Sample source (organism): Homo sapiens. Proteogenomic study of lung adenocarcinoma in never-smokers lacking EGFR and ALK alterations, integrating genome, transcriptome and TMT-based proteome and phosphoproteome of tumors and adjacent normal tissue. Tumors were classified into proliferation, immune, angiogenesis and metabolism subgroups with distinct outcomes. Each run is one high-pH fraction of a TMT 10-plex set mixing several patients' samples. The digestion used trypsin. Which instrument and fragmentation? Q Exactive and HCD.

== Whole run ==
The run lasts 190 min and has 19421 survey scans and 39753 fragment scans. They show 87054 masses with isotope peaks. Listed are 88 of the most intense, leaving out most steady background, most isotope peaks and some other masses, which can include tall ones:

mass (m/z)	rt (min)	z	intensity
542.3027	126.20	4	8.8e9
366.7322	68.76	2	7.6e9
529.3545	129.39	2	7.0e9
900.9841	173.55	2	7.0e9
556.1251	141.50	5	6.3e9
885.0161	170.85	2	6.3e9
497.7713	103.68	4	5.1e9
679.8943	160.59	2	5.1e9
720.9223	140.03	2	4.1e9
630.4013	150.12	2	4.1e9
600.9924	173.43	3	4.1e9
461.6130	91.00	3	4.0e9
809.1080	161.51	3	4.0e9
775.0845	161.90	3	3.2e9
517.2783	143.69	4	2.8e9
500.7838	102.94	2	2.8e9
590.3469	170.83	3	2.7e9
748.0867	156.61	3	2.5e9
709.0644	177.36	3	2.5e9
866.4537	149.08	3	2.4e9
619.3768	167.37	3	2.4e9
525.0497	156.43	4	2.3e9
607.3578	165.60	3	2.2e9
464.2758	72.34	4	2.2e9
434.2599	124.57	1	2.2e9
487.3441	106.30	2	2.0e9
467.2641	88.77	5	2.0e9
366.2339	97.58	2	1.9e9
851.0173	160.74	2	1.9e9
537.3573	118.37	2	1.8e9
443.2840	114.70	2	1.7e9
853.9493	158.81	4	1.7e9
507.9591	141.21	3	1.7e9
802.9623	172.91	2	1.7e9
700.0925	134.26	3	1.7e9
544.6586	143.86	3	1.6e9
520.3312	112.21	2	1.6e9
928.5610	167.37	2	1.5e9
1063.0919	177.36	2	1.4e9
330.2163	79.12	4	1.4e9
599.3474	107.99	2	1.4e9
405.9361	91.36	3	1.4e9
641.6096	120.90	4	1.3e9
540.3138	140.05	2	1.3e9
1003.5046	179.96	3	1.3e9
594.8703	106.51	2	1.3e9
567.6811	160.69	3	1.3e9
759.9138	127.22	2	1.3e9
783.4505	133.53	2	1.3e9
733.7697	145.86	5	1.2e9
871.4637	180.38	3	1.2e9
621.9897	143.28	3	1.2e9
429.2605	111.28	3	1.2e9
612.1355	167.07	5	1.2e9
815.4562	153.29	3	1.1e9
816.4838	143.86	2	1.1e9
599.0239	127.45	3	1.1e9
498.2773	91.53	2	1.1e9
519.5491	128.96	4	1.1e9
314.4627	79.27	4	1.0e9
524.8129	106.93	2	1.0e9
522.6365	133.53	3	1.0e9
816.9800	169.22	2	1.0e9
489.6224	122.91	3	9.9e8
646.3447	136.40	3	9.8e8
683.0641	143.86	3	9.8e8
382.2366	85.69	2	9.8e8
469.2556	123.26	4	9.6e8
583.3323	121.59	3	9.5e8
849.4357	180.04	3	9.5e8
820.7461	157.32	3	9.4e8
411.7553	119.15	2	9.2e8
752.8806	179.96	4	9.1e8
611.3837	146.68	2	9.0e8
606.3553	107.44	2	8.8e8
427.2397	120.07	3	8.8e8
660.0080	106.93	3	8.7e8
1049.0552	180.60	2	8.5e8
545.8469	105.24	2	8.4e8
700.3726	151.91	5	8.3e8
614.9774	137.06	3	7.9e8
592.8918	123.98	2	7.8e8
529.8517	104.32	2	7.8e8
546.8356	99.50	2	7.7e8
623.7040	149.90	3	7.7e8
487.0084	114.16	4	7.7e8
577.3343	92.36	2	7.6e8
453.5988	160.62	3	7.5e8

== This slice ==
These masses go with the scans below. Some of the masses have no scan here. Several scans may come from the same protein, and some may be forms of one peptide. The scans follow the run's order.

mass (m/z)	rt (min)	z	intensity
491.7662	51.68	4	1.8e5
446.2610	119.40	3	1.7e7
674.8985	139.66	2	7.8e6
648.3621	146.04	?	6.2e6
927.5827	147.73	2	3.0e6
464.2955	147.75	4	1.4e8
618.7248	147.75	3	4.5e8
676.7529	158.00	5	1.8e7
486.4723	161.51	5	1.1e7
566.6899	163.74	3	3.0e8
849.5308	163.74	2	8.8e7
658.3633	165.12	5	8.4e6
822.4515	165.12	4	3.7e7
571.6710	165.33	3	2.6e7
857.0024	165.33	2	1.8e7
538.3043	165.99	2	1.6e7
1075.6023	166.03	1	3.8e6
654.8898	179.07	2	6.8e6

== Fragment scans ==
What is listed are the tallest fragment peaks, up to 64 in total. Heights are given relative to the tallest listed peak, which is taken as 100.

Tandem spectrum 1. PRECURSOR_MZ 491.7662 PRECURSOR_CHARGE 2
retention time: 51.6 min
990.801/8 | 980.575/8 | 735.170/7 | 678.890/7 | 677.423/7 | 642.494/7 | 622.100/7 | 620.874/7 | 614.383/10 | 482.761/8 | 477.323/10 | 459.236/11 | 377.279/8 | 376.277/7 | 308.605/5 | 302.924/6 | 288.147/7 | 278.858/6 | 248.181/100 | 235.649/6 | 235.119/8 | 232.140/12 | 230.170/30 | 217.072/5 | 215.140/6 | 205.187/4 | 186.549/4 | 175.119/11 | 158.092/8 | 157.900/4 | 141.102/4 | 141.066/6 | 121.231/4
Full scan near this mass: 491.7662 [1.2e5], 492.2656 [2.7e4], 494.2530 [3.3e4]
Peak labels: none
Rank 1: no reliable match

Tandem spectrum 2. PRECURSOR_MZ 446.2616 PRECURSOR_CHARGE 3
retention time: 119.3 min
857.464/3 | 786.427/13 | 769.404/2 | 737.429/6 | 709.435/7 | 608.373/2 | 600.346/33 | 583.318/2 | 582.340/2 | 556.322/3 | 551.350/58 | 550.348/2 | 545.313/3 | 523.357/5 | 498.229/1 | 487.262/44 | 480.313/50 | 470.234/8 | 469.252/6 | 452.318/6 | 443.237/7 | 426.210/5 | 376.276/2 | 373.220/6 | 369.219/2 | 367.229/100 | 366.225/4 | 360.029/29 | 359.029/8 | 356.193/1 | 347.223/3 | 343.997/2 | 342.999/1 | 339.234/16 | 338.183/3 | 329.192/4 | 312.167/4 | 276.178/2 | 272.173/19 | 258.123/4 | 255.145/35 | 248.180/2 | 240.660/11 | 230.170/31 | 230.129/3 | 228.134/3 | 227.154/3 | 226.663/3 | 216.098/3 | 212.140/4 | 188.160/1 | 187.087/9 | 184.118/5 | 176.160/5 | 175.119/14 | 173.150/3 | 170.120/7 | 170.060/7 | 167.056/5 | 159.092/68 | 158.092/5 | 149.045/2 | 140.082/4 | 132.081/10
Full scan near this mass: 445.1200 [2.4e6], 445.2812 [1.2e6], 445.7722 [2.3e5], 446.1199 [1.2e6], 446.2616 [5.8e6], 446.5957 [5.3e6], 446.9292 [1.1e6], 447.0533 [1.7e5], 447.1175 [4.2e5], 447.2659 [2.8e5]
Peak labels: 175.119: y1 +R, 272.173: y2 +P, 373.220: y3 +T, 487.262: y4 +N, 600.346: y5 +I, 786.427: y6 +W, 857.464: y7 +A, 367.229: b1 +(+229.16)-H, 184.118: b1²⁺, 480.313: b2 +L, 240.660: b2²⁺, 551.350: b3 +A, 276.178: b3²⁺, 737.429: b4 +W, 369.219: b4²⁺, 158.092: y1-NH3, 255.145: y2-NH3, 356.193: y3-NH3, 469.252: y4-H2O, 470.234: y4-NH3, 582.340: y5-H2O, 583.318: y5-NH3, 769.404: y6-NH3, 339.234: a1, 452.318: a2, 523.357: a3, 709.435: a4, 216.098: internal NT, 228.134: internal IN, 230.129: internal AW-CO, 258.123: internal AW, 159.092: Imm-W, 230.170: whole tag
Rank 1: (+229.16)-HLAWINTPR
Confidence: secure, 99%

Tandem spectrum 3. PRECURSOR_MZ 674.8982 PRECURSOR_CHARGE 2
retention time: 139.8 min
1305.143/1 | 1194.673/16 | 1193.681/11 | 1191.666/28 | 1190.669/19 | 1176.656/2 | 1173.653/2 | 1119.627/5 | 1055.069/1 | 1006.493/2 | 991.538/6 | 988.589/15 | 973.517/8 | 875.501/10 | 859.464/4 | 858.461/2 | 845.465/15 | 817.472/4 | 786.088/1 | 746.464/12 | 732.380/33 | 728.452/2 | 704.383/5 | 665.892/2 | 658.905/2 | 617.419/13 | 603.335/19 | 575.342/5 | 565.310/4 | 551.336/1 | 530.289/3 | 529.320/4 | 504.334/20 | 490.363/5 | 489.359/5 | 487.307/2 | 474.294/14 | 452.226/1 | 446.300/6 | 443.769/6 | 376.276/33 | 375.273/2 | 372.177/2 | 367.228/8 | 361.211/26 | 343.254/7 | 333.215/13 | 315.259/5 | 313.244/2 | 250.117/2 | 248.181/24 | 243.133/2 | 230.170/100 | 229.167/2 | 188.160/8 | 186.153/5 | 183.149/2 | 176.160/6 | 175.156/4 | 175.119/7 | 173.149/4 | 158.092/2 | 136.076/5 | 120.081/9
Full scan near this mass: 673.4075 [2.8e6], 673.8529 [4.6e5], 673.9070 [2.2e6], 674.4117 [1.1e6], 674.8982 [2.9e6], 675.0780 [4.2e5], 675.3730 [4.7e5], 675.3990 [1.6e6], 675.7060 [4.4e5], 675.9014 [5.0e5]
Peak labels: 376.276: y1 +K(+229.16), 504.334: y2 +Q, 617.419: y3 +I, 746.464: y4 +E, 875.501: y5 +E, 988.589: y6 +L, 361.211: b1 +(+229.16)-M, 474.294: b2 +L, 603.335: b3 +E, 732.380: b4 +E, 845.465: b5 +I, 973.517: b6 +Q, 487.307: y2-NH3, 728.452: y4-H2O, 333.215: a1, 446.300: a2, 575.342: a3, 704.383: a4, 817.472: a5, 665.892: parent-H2O²⁺, 243.133: internal LE, 372.177: internal LEE, 230.170: whole tag
Rank 1: (+229.16)-MLEEIQK(+229.16)
Confidence: favoured, 75%
Alternative assignments: (+229.16)-MIEELQK(+229.16) - outside chance, 25%
Mass alone cannot separate the I and L versions.

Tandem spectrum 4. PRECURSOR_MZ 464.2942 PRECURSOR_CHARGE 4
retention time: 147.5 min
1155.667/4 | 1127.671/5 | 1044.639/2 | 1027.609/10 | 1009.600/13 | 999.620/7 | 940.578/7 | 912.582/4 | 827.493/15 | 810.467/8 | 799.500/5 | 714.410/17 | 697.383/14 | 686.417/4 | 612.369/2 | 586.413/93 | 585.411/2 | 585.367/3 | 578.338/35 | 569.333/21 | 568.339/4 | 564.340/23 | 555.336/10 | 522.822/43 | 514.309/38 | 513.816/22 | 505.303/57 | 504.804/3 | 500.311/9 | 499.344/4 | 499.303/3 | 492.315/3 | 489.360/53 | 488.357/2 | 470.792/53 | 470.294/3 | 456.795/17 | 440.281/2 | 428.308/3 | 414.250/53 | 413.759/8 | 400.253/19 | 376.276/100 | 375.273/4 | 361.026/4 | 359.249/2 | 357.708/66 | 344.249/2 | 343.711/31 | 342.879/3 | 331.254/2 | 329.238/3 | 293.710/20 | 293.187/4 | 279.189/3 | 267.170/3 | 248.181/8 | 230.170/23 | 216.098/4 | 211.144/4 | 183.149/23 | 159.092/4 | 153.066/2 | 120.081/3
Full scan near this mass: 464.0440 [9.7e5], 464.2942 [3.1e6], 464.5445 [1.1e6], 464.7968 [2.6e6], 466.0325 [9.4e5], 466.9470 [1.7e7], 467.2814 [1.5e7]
Peak labels: 376.276: y1 +K(+229.16), 489.360: y2 +I, 586.413: y3 +P, 293.710: y3²⁺, 585.367: b3 +(+229.16)-RAQ, 293.187: b3²⁺, 714.410: b4 +E, 357.708: b4²⁺, 827.493: b5 +I, 414.250: b5²⁺, 940.578: b6 +L, 470.792: b6²⁺, 1027.609: b7 +S, 514.309: b7²⁺, 1155.667: b8 +Q, 578.338: b8²⁺, 359.249: y1-NH3, 440.281: b2-NH3, 568.339: b3-NH3, 697.383: b4-NH3, 810.467: b5-NH3, 1009.600: b7-H2O, 505.303: b7-H2O²⁺, 569.333: b8-H2O²⁺, 686.417: a4, 799.500: a5, 912.582: a6, 999.620: a7, 1127.671: a8, 183.149: internal LP-CO, 211.144: internal LP, 216.098: internal SQ, 230.170: whole tag
Rank 1: (+229.16)-RAQEILSQLPIK(+229.16)
Confidence: secure, 99%

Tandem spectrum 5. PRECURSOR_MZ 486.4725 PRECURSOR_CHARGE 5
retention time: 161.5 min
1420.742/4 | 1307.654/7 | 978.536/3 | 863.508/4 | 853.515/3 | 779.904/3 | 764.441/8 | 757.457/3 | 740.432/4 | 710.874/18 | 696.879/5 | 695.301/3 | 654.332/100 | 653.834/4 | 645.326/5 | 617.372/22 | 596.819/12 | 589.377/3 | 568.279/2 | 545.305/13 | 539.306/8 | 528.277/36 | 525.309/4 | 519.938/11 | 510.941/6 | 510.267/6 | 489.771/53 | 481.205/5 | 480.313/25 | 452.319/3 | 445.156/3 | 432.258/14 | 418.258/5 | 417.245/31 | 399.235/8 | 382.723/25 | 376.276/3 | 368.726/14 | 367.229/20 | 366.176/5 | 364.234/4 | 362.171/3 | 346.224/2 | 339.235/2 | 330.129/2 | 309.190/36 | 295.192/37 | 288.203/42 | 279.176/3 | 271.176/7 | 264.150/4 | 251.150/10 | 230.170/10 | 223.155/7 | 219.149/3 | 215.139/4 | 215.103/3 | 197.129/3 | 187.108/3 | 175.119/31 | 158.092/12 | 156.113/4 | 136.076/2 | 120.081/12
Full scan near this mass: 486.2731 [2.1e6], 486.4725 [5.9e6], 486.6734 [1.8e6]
Peak labels: 175.119: y1 +R, 288.203: y2 +L, 417.245: y3 +E, 545.305: y4 +Q, 757.457: y6 +IV, 367.229: b1 +(+229.16)-H, 480.313: b2 +L, 617.372: b3 +H, 309.190: b3²⁺, 764.441: b4 +F, 382.723: b4²⁺, 863.508: b5 +V, 432.258: b5²⁺, 978.536: b6 +D, 489.771: b6²⁺, 539.306: b7²⁺ +V, 596.819: b8²⁺ +D, 1307.654: b9 +D, 654.332: b9²⁺, 1420.742: b10 +L, 710.874: b10²⁺, 519.938: b11³⁺ +H, 158.092: y1-NH3, 271.176: y2-NH3, 399.235: y3-H2O, 528.277: y4-NH3, 264.150: y4-H2O²⁺, 740.432: y6-NH3, 853.515: y7-NH3, 645.326: b9-H2O²⁺, 339.235: a1, 452.319: a2, 589.377: a3, 187.108: internal VD-CO, 215.103: internal VD, 223.155: internal LH-CO, 251.150: internal LH, 330.129: internal DVD, 362.171: internal FVD, 364.234: internal LHI, 366.176: internal DLH, 445.156: internal DVDD, 481.205: internal DDLH, 120.081: Imm-F, 230.170: whole tag
Rank 1: (+229.16)-HLHFVDVDDLHIIVQELR at M+1
Confidence: secure, 99%

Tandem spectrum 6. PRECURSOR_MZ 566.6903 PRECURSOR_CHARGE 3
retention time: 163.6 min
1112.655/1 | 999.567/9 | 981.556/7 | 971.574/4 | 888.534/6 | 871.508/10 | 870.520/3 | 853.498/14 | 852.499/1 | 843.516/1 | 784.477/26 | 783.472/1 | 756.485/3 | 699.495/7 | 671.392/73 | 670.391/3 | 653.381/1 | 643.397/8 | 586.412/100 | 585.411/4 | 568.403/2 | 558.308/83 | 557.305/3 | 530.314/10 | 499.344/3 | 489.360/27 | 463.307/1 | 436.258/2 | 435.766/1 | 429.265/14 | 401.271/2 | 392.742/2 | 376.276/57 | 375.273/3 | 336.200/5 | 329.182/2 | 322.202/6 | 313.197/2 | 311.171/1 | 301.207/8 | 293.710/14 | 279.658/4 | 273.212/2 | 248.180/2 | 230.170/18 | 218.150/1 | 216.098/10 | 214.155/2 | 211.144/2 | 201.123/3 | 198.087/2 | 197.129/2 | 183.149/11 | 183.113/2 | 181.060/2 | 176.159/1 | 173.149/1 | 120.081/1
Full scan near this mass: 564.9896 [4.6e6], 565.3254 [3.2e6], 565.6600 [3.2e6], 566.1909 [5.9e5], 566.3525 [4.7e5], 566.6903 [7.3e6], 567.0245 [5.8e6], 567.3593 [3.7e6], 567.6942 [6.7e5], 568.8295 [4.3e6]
Relative to scan 4, this peptide measures about 156.10 Da lighter. The peaks in common include that scan's y1, y2, y3 and y3²⁺. Moved by the same mass: scan 4's b3 to 429.265 (b2 here), b4 to 558.308 (b3 here), b5 to 671.392 (b4 here), b6 to 784.477 (b5 here), b7 to 871.508 (b6 here).
Peak labels: 376.276: y1 +K(+229.16), 489.360: y2 +I, 586.412: y3 +P, 293.710: y3²⁺, 699.495: y4 +L, 301.207: b1 +(+229.16)-A, 429.265: b2 +Q, 558.308: b3 +E, 671.392: b4 +I, 784.477: b5 +L, 871.508: b6 +S, 999.567: b7 +Q, 1112.655: b8 +L, 568.403: y3-H2O, 653.381: b4-H2O, 853.498: b6-H2O, 981.556: b7-H2O, 273.212: a1, 401.271: a2, 530.314: a3, 643.397: a4, 756.485: a5, 843.516: a6, 971.574: a7, 183.113: internal LS-H2O, 183.149: internal LP-CO, 198.087: internal SQ-H2O, 201.123: internal LS, 211.144: internal LP, 216.098: internal SQ, 311.171: internal LSQ-H2O, 329.182: internal LSQ, 230.170: whole tag
Rank 1: (+229.16)-AQEILSQLPIK(+229.16)
Confidence: secure, 99%

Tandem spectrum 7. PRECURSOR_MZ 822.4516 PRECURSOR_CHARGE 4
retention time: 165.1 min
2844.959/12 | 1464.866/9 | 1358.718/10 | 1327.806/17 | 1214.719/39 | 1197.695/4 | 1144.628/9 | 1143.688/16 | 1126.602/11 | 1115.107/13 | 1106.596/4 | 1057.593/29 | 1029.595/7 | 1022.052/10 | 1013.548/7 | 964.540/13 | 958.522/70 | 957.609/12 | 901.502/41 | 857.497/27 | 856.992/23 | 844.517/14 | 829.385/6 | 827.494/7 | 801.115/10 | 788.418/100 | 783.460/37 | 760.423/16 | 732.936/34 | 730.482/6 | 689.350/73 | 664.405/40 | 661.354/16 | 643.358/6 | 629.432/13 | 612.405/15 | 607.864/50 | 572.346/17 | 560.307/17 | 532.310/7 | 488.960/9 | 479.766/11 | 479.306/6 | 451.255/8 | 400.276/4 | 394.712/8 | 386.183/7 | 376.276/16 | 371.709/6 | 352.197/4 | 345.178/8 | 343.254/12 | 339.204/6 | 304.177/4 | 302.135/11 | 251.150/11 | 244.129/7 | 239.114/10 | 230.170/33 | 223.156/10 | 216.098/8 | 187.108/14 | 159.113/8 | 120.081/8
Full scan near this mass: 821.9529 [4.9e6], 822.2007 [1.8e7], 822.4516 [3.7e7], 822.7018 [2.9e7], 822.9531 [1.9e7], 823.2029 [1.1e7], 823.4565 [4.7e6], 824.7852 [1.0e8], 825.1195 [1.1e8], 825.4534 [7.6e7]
Peak labels: 376.276: y1 +K(+229.16), 629.432: y3 +PR, 730.482: y4 +T, 844.517: y5 +N, 957.609: y6 +I, 479.306: y6²⁺, 1143.688: y7 +W, 572.346: y7²⁺, 1214.719: y8 +A, 607.864: y8²⁺, 1327.806: y9 +L, 664.405: y9²⁺, 1464.866: y10 +H, 732.936: y10²⁺, 488.960: y10³⁺, 783.460: y11²⁺ +T, 856.992: y12²⁺ +F, 964.540: y14²⁺ +SQ, 643.358: y14³⁺, 1022.052: y15²⁺ +D, 1115.107: y17²⁺ +SV, 343.254: b1 +(+229.16)-L, 400.276: b2 +G, 560.307: b3 +C(+57.02), 689.350: b4 +E, 788.418: b5 +V, 901.502: b6 +L, 958.522: b7 +G, 1057.593: b8 +V, 1144.628: b9 +S, 1358.718: b11 +VD, 612.405: y3-NH3, 827.494: y5-NH3, 1197.695: y8-NH3, 1013.548: y15-NH3²⁺, 1106.596: y17-NH3²⁺, 532.310: a3, 661.354: a4, 760.423: a5, 1029.595: a8, 159.113: internal VS-CO, 187.108: internal VS, 216.098: internal SQ, 223.156: internal HL-CO, 239.114: internal TH, 244.129: internal GVS, 251.150: internal HL, 302.135: internal SVD, 352.197: internal THL, 386.183: internal FTH, 120.081: Imm-F, 230.170: whole tag, 857.497: y12²⁺ M+1
Rank 1: (+229.16)-LGC(+57.02)EVLGVSVDSQFTHLAWINTPRK(+229.16) at M+1
Confidence: secure, 99%

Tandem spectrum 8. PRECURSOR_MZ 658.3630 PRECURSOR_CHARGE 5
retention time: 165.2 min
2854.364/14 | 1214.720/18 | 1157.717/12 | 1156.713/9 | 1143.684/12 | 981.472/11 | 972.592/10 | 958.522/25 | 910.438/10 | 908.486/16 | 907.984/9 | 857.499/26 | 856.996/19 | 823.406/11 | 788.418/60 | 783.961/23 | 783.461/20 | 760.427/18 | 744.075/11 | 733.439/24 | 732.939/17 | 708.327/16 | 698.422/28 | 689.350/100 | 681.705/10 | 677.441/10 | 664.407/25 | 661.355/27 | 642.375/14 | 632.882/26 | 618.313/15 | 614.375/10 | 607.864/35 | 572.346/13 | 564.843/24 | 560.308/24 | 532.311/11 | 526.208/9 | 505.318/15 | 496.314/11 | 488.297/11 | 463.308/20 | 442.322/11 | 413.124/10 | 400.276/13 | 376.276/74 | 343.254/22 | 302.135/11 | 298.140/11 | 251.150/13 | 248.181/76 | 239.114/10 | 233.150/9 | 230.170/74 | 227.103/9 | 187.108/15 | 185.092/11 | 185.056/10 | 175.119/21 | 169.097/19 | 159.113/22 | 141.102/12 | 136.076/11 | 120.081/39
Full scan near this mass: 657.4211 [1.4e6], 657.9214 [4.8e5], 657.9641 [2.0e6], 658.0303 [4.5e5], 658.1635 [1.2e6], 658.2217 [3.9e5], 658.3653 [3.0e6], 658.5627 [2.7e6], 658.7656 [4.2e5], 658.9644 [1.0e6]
Peak labels: 376.276: y1 +K(+229.16), 1143.684: y7, 572.346: y7²⁺, 1214.720: y8 +A, 607.864: y8²⁺, 664.407: y9²⁺ +L, 732.939: y10²⁺ +H, 783.461: y11²⁺ +T, 856.996: y12²⁺ +F, 681.705: y15³⁺ +DSQ, 343.254: b1 +(+229.16)-L, 400.276: b2 +G, 560.308: b3 +C(+57.02), 689.350: b4 +E, 788.418: b5 +V, 958.522: b7 +LG, 532.311: a3, 661.355: a4, 760.427: a5, 159.113: internal VS-CO, 169.097: internal VS-H2O, 187.108: internal VS, 239.114: internal TH, 251.150: internal HL, 302.135: internal SVD, 120.081: Imm-F, 230.170: whole tag, 733.439: y10²⁺ M+1, 783.961: y11²⁺ M+1, 857.499: y12²⁺ M+1
Rank 1: (+229.16)-LGC(+57.02)EVLGVSVDSQFTHLAWINTPRK(+229.16) at M+2
Confidence: secure, 98%

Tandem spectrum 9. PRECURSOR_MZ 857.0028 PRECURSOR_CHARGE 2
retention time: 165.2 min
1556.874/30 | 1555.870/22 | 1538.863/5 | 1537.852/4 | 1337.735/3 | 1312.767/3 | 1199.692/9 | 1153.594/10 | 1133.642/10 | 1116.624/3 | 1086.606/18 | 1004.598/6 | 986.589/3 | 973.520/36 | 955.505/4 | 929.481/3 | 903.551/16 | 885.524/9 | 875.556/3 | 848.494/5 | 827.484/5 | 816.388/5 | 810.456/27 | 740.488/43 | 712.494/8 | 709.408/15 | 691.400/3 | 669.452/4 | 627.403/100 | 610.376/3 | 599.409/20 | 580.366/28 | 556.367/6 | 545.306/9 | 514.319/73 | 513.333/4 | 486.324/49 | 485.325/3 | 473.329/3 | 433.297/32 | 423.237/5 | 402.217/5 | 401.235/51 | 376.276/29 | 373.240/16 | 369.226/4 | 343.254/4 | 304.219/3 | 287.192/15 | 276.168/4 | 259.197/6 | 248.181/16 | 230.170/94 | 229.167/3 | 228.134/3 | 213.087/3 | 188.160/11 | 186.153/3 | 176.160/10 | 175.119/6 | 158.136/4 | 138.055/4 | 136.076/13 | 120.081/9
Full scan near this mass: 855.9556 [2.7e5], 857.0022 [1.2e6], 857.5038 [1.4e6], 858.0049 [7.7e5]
Peak labels: 376.276: y1 +K(+229.16), 433.297: y2 +G, 580.366: y3 +F, 709.408: y4 +E, 810.456: y5 +T, 973.520: y6 +Y, 1086.606: y7 +I, 1199.692: y8 +L, 1312.767: y9 +L, 287.192: b1 +(+229.16)-G, 401.235: b2 +N, 514.319: b3 +L, 627.403: b4 +L, 740.488: b5 +I, 903.551: b6 +Y, 1004.598: b7 +T, 1133.642: b8 +E, 1337.735: b10 +FG, 691.400: y4-H2O, 955.505: y6-H2O, 610.376: b4-NH3, 986.589: b7-H2O, 1116.624: b8-NH3, 259.197: a1, 373.240: a2, 486.324: a3, 599.409: a4, 712.494: a5, 875.556: a6, 848.494: parent-NH3²⁺, 228.134: internal NL, 120.081: Imm-F, 136.076: Imm-Y, 230.170: whole tag
Rank 1: (+229.16)-GNLLIYTEFGK(+229.16)
Confidence: secure, 99%

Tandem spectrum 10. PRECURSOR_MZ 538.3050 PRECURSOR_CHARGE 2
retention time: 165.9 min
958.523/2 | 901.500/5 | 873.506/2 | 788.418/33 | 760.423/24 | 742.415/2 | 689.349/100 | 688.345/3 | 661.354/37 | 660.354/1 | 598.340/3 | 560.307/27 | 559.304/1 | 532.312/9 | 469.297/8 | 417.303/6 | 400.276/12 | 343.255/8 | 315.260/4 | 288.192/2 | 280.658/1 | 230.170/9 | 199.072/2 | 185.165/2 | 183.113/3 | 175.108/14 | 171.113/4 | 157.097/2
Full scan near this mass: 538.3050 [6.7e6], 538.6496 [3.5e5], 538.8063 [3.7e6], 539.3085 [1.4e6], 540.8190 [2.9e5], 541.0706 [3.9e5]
Peak labels: 175.108: y2 +GV, 288.192: y3 +L, 343.255: b1 +(+229.16)-L, 400.276: b2 +G, 560.307: b3 +C(+57.02), 689.349: b4 +E, 788.418: b5 +V, 901.500: b6 +L, 958.523: b7 +G, 157.097: y2-H2O, 315.260: a1, 532.312: a3, 661.354: a4, 760.423: a5, 873.506: a6, 171.113: internal LG, 230.170: whole tag
Rank 1: (+229.16)-LGC(+57.02)EVLGV
Confidence: secure, 99%

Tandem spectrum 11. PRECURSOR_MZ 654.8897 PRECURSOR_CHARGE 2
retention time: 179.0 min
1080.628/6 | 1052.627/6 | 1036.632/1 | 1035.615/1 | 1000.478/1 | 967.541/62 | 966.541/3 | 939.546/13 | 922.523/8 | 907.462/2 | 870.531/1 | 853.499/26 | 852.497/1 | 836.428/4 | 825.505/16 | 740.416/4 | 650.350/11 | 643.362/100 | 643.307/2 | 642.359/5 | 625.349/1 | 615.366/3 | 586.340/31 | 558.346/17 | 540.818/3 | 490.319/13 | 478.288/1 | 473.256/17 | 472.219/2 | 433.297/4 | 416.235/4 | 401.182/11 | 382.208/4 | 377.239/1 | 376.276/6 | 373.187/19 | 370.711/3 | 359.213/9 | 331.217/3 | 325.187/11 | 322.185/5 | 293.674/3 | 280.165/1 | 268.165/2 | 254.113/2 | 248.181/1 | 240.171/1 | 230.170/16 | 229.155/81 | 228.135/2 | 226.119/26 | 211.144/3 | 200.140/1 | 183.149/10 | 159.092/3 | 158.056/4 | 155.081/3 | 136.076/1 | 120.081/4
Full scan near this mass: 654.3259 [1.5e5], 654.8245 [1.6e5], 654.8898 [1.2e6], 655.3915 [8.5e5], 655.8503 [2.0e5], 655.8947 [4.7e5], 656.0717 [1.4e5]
Peak labels: 229.155: y2 +PL, 359.213: b1 +(+229.16)-E, 416.235: b2 +G, 473.256: b3 +G, 586.340: b4 +L, 643.362: b5 +G, 740.416: b6 +P, 853.499: b7 +L, 967.541: b8 +N, 1080.628: b9 +I, 211.144: y2-H2O, 625.349: b5-H2O, 331.217: a1, 558.346: a4, 615.366: a5, 825.505: a7, 939.546: a8, 1052.627: a9, 155.081: internal GP, 200.140: internal LN-CO, 228.135: internal LN, 268.165: internal LGP, 325.187: internal PLN, 382.208: internal GPLN, 230.170: whole tag
Rank 1: (+229.16)-EGGLGPLNIPL
Confidence: secure, 99%

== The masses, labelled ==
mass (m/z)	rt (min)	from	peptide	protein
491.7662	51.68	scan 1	not assigned	-
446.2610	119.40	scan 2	(+229.16)-HLAWINTPR	PRDX2 (or a close relative)
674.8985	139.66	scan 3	(+229.16)-MLEEIQK(+229.16) (I or L uncertain)	GBP2 (or a close relative)
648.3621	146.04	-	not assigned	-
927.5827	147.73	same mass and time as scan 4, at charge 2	(+229.16)-RAQEILSQLPIK(+229.16)	GLRX
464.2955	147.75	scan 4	(+229.16)-RAQEILSQLPIK(+229.16)	GLRX
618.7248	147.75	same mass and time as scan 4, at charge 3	(+229.16)-RAQEILSQLPIK(+229.16)	GLRX
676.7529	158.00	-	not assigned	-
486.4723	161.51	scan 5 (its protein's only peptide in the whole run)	(+229.16)-HLHFVDVDDLHIIVQELR at M+1	VWA1 (rests on one peptide)
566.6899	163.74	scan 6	(+229.16)-AQEILSQLPIK(+229.16)	GLRX
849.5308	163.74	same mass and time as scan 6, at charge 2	(+229.16)-AQEILSQLPIK(+229.16)	GLRX
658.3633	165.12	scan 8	(+229.16)-LGC(+57.02)EVLGVSVDSQFTHLAWINTPRK(+229.16) at M+2	PRDX2
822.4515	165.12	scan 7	(+229.16)-LGC(+57.02)EVLGVSVDSQFTHLAWINTPRK(+229.16) at M+1	PRDX2
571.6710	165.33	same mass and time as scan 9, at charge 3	(+229.16)-GNLLIYTEFGK(+229.16)	HGD
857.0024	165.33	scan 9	(+229.16)-GNLLIYTEFGK(+229.16)	HGD
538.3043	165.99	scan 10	(+229.16)-LGC(+57.02)EVLGV	PRDX2
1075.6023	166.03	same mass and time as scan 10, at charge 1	(+229.16)-LGC(+57.02)EVLGV	PRDX2
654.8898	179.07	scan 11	(+229.16)-EGGLGPLNIPL	PRDX2

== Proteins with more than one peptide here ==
- Scans 2, 7, 8, 10 and 11: 4 peptides of Peroxiredoxin-2 (PRDX2, P32119). These scans cover residues 68-103 of its 198 residues. 1 of the peptides could also come from a close relative.
- Scans 4 and 6: 2 peptides of Glutaredoxin-1 (GLRX, P35754). These scans cover residues 28-39 of its 106 residues.